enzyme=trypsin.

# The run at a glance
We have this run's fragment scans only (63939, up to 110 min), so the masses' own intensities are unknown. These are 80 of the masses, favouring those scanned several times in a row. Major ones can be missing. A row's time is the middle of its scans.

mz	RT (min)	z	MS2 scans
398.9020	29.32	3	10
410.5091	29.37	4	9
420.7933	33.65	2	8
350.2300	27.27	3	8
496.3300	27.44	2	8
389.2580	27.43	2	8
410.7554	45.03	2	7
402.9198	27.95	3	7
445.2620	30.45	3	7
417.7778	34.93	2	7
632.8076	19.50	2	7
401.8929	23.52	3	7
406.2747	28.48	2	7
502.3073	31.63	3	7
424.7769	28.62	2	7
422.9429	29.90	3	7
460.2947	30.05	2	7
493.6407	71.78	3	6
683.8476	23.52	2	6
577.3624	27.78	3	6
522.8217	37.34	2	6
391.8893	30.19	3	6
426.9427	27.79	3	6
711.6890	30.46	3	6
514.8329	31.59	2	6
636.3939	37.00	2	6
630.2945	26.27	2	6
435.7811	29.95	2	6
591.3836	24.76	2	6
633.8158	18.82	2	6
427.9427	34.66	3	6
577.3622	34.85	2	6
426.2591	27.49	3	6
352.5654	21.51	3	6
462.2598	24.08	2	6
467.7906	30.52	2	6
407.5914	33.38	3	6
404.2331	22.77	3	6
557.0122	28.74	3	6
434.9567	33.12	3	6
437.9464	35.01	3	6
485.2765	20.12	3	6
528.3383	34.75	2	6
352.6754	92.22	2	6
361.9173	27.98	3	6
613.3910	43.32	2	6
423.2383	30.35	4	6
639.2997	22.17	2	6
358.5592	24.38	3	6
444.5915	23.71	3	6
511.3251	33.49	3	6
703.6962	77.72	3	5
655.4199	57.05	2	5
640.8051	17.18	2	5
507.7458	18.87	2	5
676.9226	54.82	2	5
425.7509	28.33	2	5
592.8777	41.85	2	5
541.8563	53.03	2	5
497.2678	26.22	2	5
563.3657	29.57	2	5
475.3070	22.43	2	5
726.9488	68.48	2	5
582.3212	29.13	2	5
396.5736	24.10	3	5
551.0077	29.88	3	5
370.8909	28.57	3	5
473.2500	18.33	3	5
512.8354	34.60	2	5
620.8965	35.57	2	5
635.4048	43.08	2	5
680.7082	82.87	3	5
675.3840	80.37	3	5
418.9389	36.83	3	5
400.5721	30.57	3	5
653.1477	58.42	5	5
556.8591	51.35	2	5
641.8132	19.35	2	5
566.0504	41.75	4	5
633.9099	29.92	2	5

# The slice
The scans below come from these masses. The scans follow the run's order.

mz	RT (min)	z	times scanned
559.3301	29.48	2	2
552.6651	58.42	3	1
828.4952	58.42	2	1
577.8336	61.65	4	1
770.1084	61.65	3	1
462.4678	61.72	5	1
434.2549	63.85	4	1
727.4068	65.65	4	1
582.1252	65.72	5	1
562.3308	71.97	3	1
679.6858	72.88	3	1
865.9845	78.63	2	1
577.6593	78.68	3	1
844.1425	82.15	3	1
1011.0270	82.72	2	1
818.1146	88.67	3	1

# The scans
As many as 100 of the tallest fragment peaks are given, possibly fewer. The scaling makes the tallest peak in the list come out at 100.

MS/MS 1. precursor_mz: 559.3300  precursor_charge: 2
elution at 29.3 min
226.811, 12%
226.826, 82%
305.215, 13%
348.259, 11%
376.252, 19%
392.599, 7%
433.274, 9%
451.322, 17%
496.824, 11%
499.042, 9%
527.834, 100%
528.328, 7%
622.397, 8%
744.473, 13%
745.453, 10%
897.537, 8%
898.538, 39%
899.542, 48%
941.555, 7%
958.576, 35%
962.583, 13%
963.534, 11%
Hits: no reliable match

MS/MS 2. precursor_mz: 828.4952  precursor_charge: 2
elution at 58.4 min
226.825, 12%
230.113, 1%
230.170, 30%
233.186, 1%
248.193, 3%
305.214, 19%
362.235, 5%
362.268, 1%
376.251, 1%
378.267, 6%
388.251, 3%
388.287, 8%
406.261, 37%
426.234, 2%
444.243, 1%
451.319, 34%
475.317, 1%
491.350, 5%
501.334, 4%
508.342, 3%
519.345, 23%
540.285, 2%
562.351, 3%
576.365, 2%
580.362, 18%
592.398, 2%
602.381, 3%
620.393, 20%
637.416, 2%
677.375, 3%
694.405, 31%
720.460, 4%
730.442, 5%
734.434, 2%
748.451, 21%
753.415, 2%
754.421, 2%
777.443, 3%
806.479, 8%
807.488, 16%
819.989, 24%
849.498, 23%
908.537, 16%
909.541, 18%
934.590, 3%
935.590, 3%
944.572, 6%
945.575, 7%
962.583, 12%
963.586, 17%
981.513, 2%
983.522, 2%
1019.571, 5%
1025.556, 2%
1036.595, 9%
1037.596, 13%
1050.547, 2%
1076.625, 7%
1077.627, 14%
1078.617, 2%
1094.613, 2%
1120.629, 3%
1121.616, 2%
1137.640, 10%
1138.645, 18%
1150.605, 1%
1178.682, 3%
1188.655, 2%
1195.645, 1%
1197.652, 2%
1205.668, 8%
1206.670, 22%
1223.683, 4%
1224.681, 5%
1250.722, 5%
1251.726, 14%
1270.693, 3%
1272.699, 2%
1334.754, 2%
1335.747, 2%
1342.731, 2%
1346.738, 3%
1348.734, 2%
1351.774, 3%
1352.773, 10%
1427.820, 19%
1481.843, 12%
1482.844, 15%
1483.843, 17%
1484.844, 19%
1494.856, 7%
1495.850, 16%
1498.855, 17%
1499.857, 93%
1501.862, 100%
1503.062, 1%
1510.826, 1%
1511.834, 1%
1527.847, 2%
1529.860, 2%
Hits:
1) [TMTpro]-TLTQTLNEK[TMTpro] (very strong, 99%)
Labelled peaks: y(1) (451.319) | y(2) (580.362) | y(3) (694.405) | y(4) (807.488) | y(5) (908.537) | y(6) (1036.595) | y(7) (1137.640) | y(8) (1250.722) | b(1) (406.261) | b(2) (519.345) | b(3) (620.393) | b(4) (748.451) | b(5) (849.498) | b(6) (962.583) | b(7) (1076.625) | b(8) (1205.668) | y(2)-H2O (562.351) | y(3)-NH3 (677.375) | y(6)-NH3 (1019.571) | b(2)-H2O (501.334) | b(3)-H2O (602.381) | b(4)-H2O (730.442) | b(6)-H2O (944.572) | a(1) (378.267) | a(2) (491.350) | a(3) (592.398) | a(4) (720.460) | a(6) (934.590) | LTQT internal (444.243) | intact tag (305.214) | y(5) isotope (909.541) | b(6)-H2O isotope (945.575)

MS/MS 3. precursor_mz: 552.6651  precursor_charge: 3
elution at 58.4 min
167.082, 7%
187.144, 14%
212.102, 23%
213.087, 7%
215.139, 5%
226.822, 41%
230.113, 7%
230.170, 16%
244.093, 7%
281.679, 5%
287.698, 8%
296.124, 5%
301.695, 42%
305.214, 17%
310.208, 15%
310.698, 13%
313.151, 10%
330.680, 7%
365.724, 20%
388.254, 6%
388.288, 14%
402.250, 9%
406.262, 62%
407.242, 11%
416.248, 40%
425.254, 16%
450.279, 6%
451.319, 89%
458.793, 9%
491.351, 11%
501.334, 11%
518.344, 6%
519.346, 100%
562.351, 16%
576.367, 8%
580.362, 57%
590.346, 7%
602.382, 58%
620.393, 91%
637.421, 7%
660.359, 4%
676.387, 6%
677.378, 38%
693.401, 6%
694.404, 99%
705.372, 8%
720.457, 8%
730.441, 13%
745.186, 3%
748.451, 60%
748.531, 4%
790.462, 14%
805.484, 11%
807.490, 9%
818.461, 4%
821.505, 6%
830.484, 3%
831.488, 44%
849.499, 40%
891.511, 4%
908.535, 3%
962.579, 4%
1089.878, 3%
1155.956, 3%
Same neutral mass as scan 2, in a different charge state and at about the same time. Recurring here: scan 2's b(4), b(5), b(6), y(1), y(2), y(3), y(4) and y(5).
Hits:
1) [TMTpro]-TLTQTLNEK[TMTpro] (very strong, 99%)
Labelled peaks: y(1) (451.319) | y(2) (580.362) | y(3) (694.404) | y(4) (807.490) | y(5) (908.535) | b(1) (406.262) | b(2) (519.346) | b(3) (620.393) | b(4) (748.451) | b(5) (849.499) | b(6) (962.579) | y(2)-H2O (562.351) | y(2)-H2O++ (281.679) | y(3)-NH3 (677.378) | y(4)-NH3 (790.462) | y(5)-NH3 (891.511) | b(2)-H2O (501.334) | b(3)-H2O (602.382) | b(4)-H2O (730.441) | b(5)-H2O (831.488) | a(2) (491.351) | a(4) (720.457) | a(5) (821.505) | LT-CO internal (187.144) | TQ-H2O internal (212.102) | LT internal (215.139) | TQ internal (230.113) | NE internal (244.093) | intact tag (305.214)

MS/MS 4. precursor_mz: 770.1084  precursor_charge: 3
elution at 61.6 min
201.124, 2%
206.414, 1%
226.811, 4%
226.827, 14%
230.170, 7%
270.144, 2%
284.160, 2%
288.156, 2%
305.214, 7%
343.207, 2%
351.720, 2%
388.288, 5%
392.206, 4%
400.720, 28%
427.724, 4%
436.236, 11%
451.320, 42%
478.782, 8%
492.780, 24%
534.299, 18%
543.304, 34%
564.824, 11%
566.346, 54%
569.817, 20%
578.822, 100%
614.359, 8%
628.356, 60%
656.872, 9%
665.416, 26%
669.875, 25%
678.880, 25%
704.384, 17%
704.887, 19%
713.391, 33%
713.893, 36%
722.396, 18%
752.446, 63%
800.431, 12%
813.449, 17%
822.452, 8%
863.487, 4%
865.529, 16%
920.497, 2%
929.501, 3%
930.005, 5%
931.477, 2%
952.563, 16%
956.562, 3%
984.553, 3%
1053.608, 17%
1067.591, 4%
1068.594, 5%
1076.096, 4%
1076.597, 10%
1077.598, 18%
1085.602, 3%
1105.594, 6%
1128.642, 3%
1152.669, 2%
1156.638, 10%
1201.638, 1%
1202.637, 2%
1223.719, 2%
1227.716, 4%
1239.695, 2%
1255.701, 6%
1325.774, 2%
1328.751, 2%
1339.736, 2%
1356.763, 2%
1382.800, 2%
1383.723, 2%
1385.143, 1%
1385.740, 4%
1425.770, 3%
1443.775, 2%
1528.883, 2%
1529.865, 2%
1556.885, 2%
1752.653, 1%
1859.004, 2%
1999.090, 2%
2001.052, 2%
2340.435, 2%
Hits:
1) [TMTpro]-RSHDALTAVTSLSVDK[TMTpro] (very strong, 99%)
Labelled peaks: y(1) (451.320) | y(2) (566.346) | y(3) (665.416) | y(4) (752.446) | y(5) (865.529) | y(6) (952.563) | y(7) (1053.608) | y(8) (1152.669) | y(9) (1223.719) | b(3)++ (343.207) | b(4) (800.431) | b(4)++ (400.720) | b(5)++ (436.236) | b(6) (984.553) | b(6)++ (492.780) | b(7) (1085.602) | b(7)++ (543.304) | b(8) (1156.638) | b(8)++ (578.822) | b(9) (1255.701) | b(9)++ (628.356) | b(10) (1356.763) | b(10)++ (678.880) | b(11) (1443.775) | b(11)++ (722.396) | b(13)++ (822.452) | b(15)++ (929.501) | b(4)-NH3++ (392.206) | b(5)-NH3++ (427.724) | b(7)-H2O (1067.591) | b(7)-H2O++ (534.299) | b(8)-H2O++ (569.817) | b(10)-NH3 (1339.736) | b(10)-H2O++ (669.875) | b(11)-H2O (1425.770) | b(11)-H2O++ (713.391) | b(13)-H2O++ (813.449) | b(15)-H2O++ (920.497) | a(6) (956.562) | a(8) (1128.642) | a(9) (1227.716) | a(10) (1328.751) | VT internal (201.124) | VTS-H2O internal (270.144) | VTS internal (288.156) | intact tag (305.214) | b(11)-H2O++ isotope (713.893) | b(15)++ isotope (930.005)

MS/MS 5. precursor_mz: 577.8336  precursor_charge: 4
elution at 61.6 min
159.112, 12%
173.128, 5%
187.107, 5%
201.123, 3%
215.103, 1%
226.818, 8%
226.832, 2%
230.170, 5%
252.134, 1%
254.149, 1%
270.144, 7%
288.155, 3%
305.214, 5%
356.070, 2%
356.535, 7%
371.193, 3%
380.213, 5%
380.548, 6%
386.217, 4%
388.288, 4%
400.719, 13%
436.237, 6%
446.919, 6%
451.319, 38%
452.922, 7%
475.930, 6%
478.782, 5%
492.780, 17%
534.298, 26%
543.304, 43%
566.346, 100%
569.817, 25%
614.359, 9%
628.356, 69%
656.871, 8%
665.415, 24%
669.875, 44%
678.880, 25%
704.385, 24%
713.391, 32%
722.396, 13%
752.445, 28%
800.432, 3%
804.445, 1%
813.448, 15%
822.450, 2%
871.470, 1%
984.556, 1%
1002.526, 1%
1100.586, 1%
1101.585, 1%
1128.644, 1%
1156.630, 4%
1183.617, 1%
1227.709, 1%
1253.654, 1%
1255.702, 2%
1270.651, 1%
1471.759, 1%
The same neutral mass as scan 4, at another charge and at about the same time. The peaks in common include scan 4's b(9)++, b(10)++, b(11)++, b(13)++, y(1), y(2), y(3) and y(4).
Hits:
1) [TMTpro]-RSHDALTAVTSLSVDK[TMTpro] (very strong, 99%)
Labelled peaks: y(1) (451.319) | y(2) (566.346) | y(3) (665.415) | y(4) (752.445) | b(4) (800.432) | b(4)++ (400.719) | b(5) (871.470) | b(5)++ (436.237) | b(6) (984.556) | b(6)++ (492.780) | b(7)++ (543.304) | b(8) (1156.630) | b(8)+++ (386.217) | b(9) (1255.702) | b(9)++ (628.356) | b(10)++ (678.880) | b(10)+++ (452.922) | b(11)++ (722.396) | b(13)++ (822.450) | b(7)-H2O++ (534.298) | b(8)-H2O++ (569.817) | b(10)-H2O++ (669.875) | b(11)-H2O++ (713.391) | b(13)-H2O++ (813.448) | a(8) (1128.644) | a(9) (1227.709) | SV-CO internal (159.112) | VT-CO internal (173.128) | SV internal (187.107) | VT internal (201.123) | VD internal (215.103) | VTS-H2O internal (270.144) | VTS internal (288.155) | intact tag (305.214)

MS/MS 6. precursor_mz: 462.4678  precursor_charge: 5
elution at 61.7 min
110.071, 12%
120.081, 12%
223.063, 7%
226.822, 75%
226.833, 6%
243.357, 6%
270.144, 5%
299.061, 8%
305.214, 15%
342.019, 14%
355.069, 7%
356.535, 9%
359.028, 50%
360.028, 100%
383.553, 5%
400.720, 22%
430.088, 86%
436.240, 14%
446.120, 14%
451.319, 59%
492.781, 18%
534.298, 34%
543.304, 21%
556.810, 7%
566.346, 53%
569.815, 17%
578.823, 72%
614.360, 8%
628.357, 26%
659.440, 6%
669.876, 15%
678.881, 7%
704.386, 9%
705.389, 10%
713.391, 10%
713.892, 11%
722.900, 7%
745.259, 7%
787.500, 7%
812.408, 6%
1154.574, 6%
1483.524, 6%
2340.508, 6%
The same neutral mass as scan 4, at another charge and at about the same time. Shared peaks include scan 4's b(5)++, b(6)++, b(7)++, b(8)++, b(9)++, b(10)++, y(1) and y(2).
Hits:
1) [TMTpro]-RSHDALTAVTSLSVDK[TMTpro] (very strong, 99%)
Labelled peaks: y(1) (451.319) | y(2) (566.346) | b(4)++ (400.720) | b(5)++ (436.240) | b(6)++ (492.781) | b(7)++ (543.304) | b(8)++ (578.823) | b(9)++ (628.357) | b(10)++ (678.881) | b(7)-H2O++ (534.298) | b(8)-H2O++ (569.815) | b(10)-H2O++ (669.876) | b(11)-H2O++ (713.391) | immonium H (110.071) | intact tag (305.214) | b(11)-H2O++ isotope (713.892)

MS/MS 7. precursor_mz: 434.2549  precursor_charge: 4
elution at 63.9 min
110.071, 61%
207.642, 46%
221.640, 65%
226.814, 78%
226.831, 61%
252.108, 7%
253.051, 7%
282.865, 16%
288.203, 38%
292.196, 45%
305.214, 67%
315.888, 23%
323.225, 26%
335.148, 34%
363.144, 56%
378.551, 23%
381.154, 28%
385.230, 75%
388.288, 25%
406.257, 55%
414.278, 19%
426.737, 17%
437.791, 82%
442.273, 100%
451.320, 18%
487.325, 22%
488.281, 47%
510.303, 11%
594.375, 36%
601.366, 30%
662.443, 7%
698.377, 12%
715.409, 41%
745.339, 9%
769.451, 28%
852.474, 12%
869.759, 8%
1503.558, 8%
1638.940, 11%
Hits:
1) [TMTpro]-HIVDIHNLAELR (very strong, 99%)
Labelled peaks: y(2) (288.203) | y(4) (488.281) | y(5) (601.366) | y(6) (715.409) | y(7) (852.474) | y(7)++ (426.737) | b(1) (442.273) | b(1)++ (221.640) | b(4) (769.451) | b(4)++ (385.230) | b(6)++ (510.303) | b(7)+++ (378.551) | y(6)-NH3 (698.377) | a(1) (414.278) | HN internal (252.108) | immonium H (110.071) | intact tag (305.214)

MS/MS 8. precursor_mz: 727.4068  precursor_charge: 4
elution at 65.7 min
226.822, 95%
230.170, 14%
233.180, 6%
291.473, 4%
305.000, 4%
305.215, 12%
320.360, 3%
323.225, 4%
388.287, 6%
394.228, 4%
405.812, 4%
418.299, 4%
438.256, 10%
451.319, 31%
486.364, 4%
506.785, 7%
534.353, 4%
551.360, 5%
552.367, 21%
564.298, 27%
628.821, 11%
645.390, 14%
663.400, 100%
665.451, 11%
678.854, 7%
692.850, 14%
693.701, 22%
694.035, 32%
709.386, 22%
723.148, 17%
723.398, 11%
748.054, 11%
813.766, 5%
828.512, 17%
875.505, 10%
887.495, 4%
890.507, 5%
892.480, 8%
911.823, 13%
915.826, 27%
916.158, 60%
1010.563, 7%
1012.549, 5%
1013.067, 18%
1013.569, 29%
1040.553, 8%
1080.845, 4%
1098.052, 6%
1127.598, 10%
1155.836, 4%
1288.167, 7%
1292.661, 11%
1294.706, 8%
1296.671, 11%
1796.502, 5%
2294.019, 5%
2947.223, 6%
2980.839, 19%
Hits:
1) [TMTpro]-RVWEHDEQFK[TMTpro]DYLTK[TMTpro] (very strong, 99%)
Labelled peaks: y(1) (451.319) | y(2) (552.367) | y(3) (665.451) | y(4) (828.512) | y(9)++ (890.507) | b(4) (875.505) | b(4)++ (438.256) | b(5)++ (506.785) | b(6) (1127.598) | b(6)++ (564.298) | b(7)++ (628.821) | b(8)++ (692.850) | b(11)+++ (693.701) | b(12)+++ (748.054) | y(2)-H2O (534.353) | prec-NH3++++ (723.148) | intact tag (305.215) | b(11)+++ isotope (694.035) | prec-NH3++++ isotope (723.398)

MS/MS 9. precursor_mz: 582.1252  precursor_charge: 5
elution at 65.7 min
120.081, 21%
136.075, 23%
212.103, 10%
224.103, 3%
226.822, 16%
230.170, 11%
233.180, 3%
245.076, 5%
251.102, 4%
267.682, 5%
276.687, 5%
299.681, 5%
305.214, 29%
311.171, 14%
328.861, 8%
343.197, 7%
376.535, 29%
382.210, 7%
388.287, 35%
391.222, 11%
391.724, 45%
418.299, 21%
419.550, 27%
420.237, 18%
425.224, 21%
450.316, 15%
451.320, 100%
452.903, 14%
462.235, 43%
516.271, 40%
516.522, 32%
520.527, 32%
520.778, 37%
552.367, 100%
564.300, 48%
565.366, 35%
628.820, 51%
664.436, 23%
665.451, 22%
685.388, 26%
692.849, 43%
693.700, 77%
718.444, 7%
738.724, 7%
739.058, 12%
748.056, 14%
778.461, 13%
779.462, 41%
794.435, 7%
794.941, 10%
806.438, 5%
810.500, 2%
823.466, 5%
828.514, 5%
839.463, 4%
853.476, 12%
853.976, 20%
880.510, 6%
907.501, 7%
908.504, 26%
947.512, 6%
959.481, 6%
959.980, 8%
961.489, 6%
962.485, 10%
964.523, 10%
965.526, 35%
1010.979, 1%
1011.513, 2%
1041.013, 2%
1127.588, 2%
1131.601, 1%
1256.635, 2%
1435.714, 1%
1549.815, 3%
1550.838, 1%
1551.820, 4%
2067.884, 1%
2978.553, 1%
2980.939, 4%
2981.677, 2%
Same neutral mass as scan 8, in a different charge state and at about the same time. Shared peaks include that scan's b(7)++, b(8)++, b(11)+++, b(12)+++, y(1), y(2), y(3) and y(4).
Hits:
1) [TMTpro]-RVWEHDEQFK[TMTpro]DYLTK[TMTpro] (very strong, 99%)
Labelled peaks: y(1) (451.320) | y(2) (552.367) | y(2)++ (276.687) | y(3) (665.451) | y(4) (828.514) | b(6) (1127.588) | b(6)++ (564.300) | b(6)+++ (376.535) | b(7) (1256.635) | b(7)++ (628.820) | b(7)+++ (419.550) | b(8)++ (692.849) | b(8)+++ (462.235) | b(11)+++ (693.700) | b(12)+++ (748.056) | y(2)-H2O++ (267.682) | y(4)-H2O (810.500) | DE internal (245.076) | QFK[TMTpro]D internal (823.466) | immonium F (120.081) | immonium Y (136.075) | intact tag (305.214)
Another precursor seems to contribute: [TMTpro]-IFVDEGPSM[Oxidation]K[TMTpro], charge 3, m/z 582.99; its peaks: b(2) (565.366) | b(3) (664.436) | y(3) (685.388) | b(4) (779.462) | y(5) (839.463) | b(5) (908.504) | b(6) (965.526)

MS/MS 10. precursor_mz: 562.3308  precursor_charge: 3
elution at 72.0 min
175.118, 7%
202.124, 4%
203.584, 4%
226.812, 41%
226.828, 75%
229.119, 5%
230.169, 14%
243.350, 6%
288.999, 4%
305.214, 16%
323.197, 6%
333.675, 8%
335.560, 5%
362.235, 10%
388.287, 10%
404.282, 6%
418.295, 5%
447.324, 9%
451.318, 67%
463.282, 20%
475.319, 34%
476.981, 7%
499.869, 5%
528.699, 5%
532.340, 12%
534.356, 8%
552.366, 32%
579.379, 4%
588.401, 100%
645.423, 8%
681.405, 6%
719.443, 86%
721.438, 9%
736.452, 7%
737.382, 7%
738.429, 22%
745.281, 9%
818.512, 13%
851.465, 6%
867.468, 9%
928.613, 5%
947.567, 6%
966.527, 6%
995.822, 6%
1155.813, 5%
Hits:
1) [TMTpro]-GLLMVEGETK[TMTpro] (very strong, 99%)
Labelled peaks: y(1) (451.318) | y(2) (552.366) | y(3) (681.405) | y(4) (738.429) | y(5) (867.468) | b(1) (362.235) | b(2) (475.319) | b(3) (588.401) | b(4) (719.443) | b(5) (818.512) | y(2)-H2O (534.356) | a(2) (447.324) | VE internal (229.119) | intact tag (305.214)

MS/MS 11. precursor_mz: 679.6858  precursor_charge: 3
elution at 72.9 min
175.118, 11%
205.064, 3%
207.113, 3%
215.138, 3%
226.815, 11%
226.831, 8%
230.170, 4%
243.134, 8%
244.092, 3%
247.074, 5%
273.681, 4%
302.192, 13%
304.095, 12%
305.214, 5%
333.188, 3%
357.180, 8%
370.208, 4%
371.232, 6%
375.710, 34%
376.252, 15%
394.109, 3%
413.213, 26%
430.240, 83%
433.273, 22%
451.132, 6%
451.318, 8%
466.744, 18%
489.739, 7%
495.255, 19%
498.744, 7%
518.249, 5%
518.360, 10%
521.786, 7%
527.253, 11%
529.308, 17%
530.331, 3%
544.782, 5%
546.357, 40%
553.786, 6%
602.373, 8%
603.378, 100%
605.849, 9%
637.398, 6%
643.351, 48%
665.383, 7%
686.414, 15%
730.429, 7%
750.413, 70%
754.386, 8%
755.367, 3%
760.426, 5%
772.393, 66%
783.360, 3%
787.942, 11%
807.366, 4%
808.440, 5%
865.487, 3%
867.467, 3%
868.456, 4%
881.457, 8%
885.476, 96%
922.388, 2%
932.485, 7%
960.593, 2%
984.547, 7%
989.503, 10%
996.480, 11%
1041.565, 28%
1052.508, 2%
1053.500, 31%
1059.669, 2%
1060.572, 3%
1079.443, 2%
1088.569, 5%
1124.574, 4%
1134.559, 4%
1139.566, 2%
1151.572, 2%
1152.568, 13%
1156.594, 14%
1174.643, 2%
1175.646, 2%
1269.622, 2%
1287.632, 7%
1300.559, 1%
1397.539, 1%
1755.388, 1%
Hits:
1) [TMTpro]-AGLGM[Oxidation]MDGVLENVPSAR (very strong, 99%)
Labelled peaks: y(1) (175.118) | y(3) (333.188) | y(4) (430.240) | y(5) (529.308) | y(6) (643.351) | y(7) (772.393) | y(8) (885.476) | y(9) (984.547) | y(10) (1041.565) | y(11) (1156.594) | y(12) (1287.632) | b(1) (376.252) | b(2) (433.273) | b(3) (546.357) | b(4) (603.378) | b(5) (750.413) | b(6) (881.457) | b(7) (996.480) | b(8) (1053.500) | b(9) (1152.568) | y(4)-NH3 (413.213) | y(4)-NH3++ (207.113) | y(7)-H2O (754.386) | y(7)-NH3 (755.367) | y(8)-H2O (867.467) | y(8)-NH3 (868.456) | y(11)-NH3 (1139.566) | y(12)-H2O (1269.622) | b(5)-CH4SO (686.414) | b(7)-CH4SO (932.485) | b(8)-CH4SO (989.503) | b(9)-CH4SO (1088.569) | b(9)-H2O (1134.559) | a(3) (518.360) | a(9) (1124.574) | GM[Oxidation] internal (205.064) | LE-CO internal (215.138) | LE internal (243.134) | EN internal (244.092) | MD internal (247.074) | MDG internal (304.095) | M[Oxidation]MD internal (394.109) | GM[Oxidation]MD internal (451.132) | intact tag (305.214)

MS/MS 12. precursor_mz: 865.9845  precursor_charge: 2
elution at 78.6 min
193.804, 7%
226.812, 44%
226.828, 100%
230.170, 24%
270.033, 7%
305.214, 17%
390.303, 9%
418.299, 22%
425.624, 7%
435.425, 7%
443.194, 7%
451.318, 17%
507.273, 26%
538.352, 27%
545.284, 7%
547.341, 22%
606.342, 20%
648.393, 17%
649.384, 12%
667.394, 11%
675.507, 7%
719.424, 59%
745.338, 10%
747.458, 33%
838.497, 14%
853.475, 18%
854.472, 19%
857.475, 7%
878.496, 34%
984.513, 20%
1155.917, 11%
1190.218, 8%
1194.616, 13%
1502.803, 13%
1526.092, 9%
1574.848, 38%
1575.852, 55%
Hits:
1) [TMTpro]-LETVMWESK[TMTpro] (very strong, 99%)
Labelled peaks: y(1) (451.318) | y(2) (538.352) | y(3) (667.394) | y(4) (853.475) | y(5) (984.513) | b(1) (418.299) | b(2) (547.341) | b(3) (648.393) | b(4) (747.458) | b(5) (878.496) | y(3)-H2O (649.384) | a(1) (390.303) | prec-NH3++ (857.475) | intact tag (305.214) | y(4) isotope (854.472)

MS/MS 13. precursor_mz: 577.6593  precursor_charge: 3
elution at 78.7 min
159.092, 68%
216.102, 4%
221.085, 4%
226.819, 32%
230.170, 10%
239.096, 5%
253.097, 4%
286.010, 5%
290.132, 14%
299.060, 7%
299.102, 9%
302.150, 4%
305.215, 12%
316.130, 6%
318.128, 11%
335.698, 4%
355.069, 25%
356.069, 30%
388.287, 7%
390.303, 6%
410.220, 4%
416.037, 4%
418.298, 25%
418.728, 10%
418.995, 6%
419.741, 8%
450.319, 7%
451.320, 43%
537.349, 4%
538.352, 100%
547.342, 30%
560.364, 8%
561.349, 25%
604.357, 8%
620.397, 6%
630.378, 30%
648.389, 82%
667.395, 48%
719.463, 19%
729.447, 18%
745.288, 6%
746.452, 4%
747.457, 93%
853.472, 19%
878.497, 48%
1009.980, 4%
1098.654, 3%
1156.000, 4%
The same neutral mass as scan 12, in a different charge state and at about the same time. Shared peaks include scan 12's b(2), b(3), b(4), b(5), y(1), y(2), y(3) and y(4).
Hits:
1) [TMTpro]-LETVMWESK[TMTpro] (very strong, 99%)
Labelled peaks: y(1) (451.320) | y(2) (538.352) | y(3) (667.395) | y(4) (853.472) | b(1) (418.298) | b(2) (547.342) | b(3) (648.389) | b(4) (747.457) | b(5) (878.497) | y(4)-NH3++ (418.728) | b(3)-H2O (630.378) | b(4)-H2O (729.447) | a(1) (390.303) | a(3) (620.397) | a(4) (719.463) | MW-CO internal (290.132) | WE internal (316.130) | MW internal (318.128) | immonium W (159.092) | intact tag (305.215)

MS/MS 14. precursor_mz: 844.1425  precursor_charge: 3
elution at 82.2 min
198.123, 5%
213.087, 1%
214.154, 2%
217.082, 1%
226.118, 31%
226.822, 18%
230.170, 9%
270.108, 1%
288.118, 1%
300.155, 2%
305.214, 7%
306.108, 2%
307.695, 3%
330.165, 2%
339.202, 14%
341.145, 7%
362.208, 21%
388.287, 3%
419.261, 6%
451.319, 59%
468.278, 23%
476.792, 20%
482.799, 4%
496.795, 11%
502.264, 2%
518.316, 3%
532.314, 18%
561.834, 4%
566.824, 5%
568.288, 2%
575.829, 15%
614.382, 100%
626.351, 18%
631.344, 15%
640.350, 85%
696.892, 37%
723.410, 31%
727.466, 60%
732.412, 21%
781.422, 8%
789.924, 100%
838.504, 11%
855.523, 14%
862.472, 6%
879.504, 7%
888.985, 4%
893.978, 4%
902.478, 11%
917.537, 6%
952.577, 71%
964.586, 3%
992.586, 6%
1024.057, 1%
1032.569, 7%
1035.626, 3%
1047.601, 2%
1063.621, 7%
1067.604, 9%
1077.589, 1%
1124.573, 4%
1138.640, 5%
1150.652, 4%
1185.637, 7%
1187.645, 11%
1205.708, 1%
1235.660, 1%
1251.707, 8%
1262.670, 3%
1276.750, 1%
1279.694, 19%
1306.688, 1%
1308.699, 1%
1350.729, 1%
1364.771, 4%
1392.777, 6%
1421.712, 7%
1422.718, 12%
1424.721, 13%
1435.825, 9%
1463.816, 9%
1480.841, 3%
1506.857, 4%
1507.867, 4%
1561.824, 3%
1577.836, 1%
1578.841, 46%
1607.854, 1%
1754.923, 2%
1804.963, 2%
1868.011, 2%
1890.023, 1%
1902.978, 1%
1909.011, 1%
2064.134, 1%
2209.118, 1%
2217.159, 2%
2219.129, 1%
Hits:
1) [TMTpro]-RFDGVLASELADPQLYK[TMTpro] (very strong, 99%)
Labelled peaks: y(1) (451.319) | y(2) (614.382) | y(2)++ (307.695) | y(3) (727.466) | y(4) (855.523) | y(5) (952.577) | y(5)++ (476.792) | y(6) (1067.604) | y(7) (1138.640) | b(3) (723.410) | b(3)++ (362.208) | b(5) (879.504) | b(6) (992.586) | b(6)++ (496.795) | b(7) (1063.621) | b(7)++ (532.314) | b(8) (1150.652) | b(8)++ (575.829) | b(9) (1279.694) | b(9)++ (640.350) | b(10) (1392.777) | b(10)++ (696.892) | b(11) (1463.816) | b(11)++ (732.412) | b(12) (1578.841) | b(12)++ (789.924) | b(14)++ (902.478) | y(4)-NH3 (838.504) | y(5)-NH3++ (468.278) | b(5)-NH3 (862.472) | b(8)-H2O++ (566.824) | b(9)-NH3 (1262.670) | b(9)-H2O++ (631.344) | b(12)-NH3 (1561.824) | a(6) (964.586) | a(7) (1035.626) | a(9) (1251.707) | a(11) (1435.825) | PQ-CO internal (198.123) | DP internal (213.087) | SE internal (217.082) | PQ internal (226.118) | ASE-H2O internal (270.108) | ASE internal (288.118) | LAD internal (300.155) | SEL internal (330.165) | PQL internal (339.202) | DPQ internal (341.145) | PQLY internal (502.264) | intact tag (305.214)

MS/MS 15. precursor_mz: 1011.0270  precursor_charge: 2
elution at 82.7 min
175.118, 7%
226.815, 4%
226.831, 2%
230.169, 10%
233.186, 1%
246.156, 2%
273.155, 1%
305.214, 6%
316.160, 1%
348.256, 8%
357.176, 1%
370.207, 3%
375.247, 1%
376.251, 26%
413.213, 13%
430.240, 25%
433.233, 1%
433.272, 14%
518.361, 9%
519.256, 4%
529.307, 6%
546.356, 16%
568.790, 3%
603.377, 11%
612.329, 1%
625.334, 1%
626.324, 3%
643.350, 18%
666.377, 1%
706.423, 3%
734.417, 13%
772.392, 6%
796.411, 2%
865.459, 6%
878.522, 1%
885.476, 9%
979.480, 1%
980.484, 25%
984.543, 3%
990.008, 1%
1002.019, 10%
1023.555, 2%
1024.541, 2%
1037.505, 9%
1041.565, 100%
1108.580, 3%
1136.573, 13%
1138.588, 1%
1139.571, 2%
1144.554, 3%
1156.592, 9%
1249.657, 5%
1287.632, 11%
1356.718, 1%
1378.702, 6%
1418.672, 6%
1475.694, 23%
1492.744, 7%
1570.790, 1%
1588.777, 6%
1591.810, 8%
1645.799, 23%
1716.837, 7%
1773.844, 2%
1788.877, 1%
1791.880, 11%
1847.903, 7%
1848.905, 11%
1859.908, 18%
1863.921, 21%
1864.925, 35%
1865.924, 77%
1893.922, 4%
Compared with scan 11, this peptide measures about 16.00 Da lighter. Shared peaks include scan 11's y(5), y(6), y(7), y(8), y(9), y(10), y(11) and y(12). Moved by the same mass: that scan's b(5) to 734.417, b(6) to 865.459, b(7) to 980.484, b(8) to 1037.505, b(9) to 1136.573.
Hits:
1) [TMTpro]-AGLGMMDGVLENVPSAR (very strong, 99%)
Labelled peaks: y(1) (175.118) | y(2) (246.156) | y(4) (430.240) | y(5) (529.307) | y(6) (643.350) | y(7) (772.392) | y(8) (885.476) | y(9) (984.543) | y(10) (1041.565) | y(11) (1156.592) | y(12) (1287.632) | y(13) (1418.672) | y(14) (1475.694) | y(15) (1588.777) | y(16) (1645.799) | b(1) (376.251) | b(2) (433.272) | b(3) (546.356) | b(4) (603.377) | b(5) (734.417) | b(6) (865.459) | b(7) (980.484) | b(8) (1037.505) | b(9) (1136.573) | b(10) (1249.657) | b(11) (1378.702) | b(12) (1492.744) | b(13) (1591.810) | y(3)-NH3 (316.160) | y(4)-NH3 (413.213) | y(6)-H2O (625.334) | y(6)-NH3 (626.324) | y(10)-H2O (1023.555) | y(10)-NH3 (1024.541) | y(11)-H2O (1138.588) | y(11)-NH3 (1139.571) | a(1) (348.256) | a(3) (518.361) | a(5) (706.423) | a(9) (1108.580) | prec-H2O++ (1002.019) | LEN internal (357.176) | intact tag (305.214)

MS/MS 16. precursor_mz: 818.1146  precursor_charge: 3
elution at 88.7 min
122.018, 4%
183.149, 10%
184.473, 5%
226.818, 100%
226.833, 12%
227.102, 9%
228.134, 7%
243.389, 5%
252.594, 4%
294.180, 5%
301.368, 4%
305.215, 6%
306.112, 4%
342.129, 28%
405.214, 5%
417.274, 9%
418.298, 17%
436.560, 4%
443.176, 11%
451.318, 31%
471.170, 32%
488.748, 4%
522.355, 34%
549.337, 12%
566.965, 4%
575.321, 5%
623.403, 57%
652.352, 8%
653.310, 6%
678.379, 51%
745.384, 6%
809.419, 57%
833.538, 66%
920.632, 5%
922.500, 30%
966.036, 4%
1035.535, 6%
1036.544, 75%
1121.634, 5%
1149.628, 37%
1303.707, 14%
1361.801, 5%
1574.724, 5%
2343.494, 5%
Hits:
1) [TMTpro]-IMEMLNIPEDEPITAK[TMTpro] (very strong, 99%)
Labelled peaks: y(1) (451.318) | y(2) (522.355) | y(3) (623.403) | y(5) (833.538) | y(5)++ (417.274) | y(9) (1303.707) | y(9)++ (652.352) | b(1) (418.298) | b(2) (549.337) | b(3) (678.379) | b(4) (809.419) | b(5) (922.500) | b(6) (1036.544) | b(7) (1149.628) | a(7) (1121.634) | PE internal (227.102) | LN internal (228.134) | PED internal (342.129) | PEDE internal (471.170) | intact tag (305.215)

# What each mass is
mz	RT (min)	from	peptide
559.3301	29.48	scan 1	unknown
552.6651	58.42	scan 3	[TMTpro]-TLTQTLNEK[TMTpro]
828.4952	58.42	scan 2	[TMTpro]-TLTQTLNEK[TMTpro]
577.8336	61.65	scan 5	[TMTpro]-RSHDALTAVTSLSVDK[TMTpro]
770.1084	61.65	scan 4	[TMTpro]-RSHDALTAVTSLSVDK[TMTpro]
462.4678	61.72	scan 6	[TMTpro]-RSHDALTAVTSLSVDK[TMTpro]
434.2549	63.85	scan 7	[TMTpro]-HIVDIHNLAELR
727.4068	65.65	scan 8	[TMTpro]-RVWEHDEQFK[TMTpro]DYLTK[TMTpro]
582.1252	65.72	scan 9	[TMTpro]-RVWEHDEQFK[TMTpro]DYLTK[TMTpro]
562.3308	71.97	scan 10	[TMTpro]-GLLMVEGETK[TMTpro]
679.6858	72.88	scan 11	[TMTpro]-AGLGM[Oxidation]MDGVLENVPSAR
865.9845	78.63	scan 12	[TMTpro]-LETVMWESK[TMTpro]
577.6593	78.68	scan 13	[TMTpro]-LETVMWESK[TMTpro]
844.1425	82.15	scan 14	[TMTpro]-RFDGVLASELADPQLYK[TMTpro]
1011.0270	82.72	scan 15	[TMTpro]-AGLGMMDGVLENVPSAR
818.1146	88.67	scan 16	[TMTpro]-IMEMLNIPEDEPITAK[TMTpro]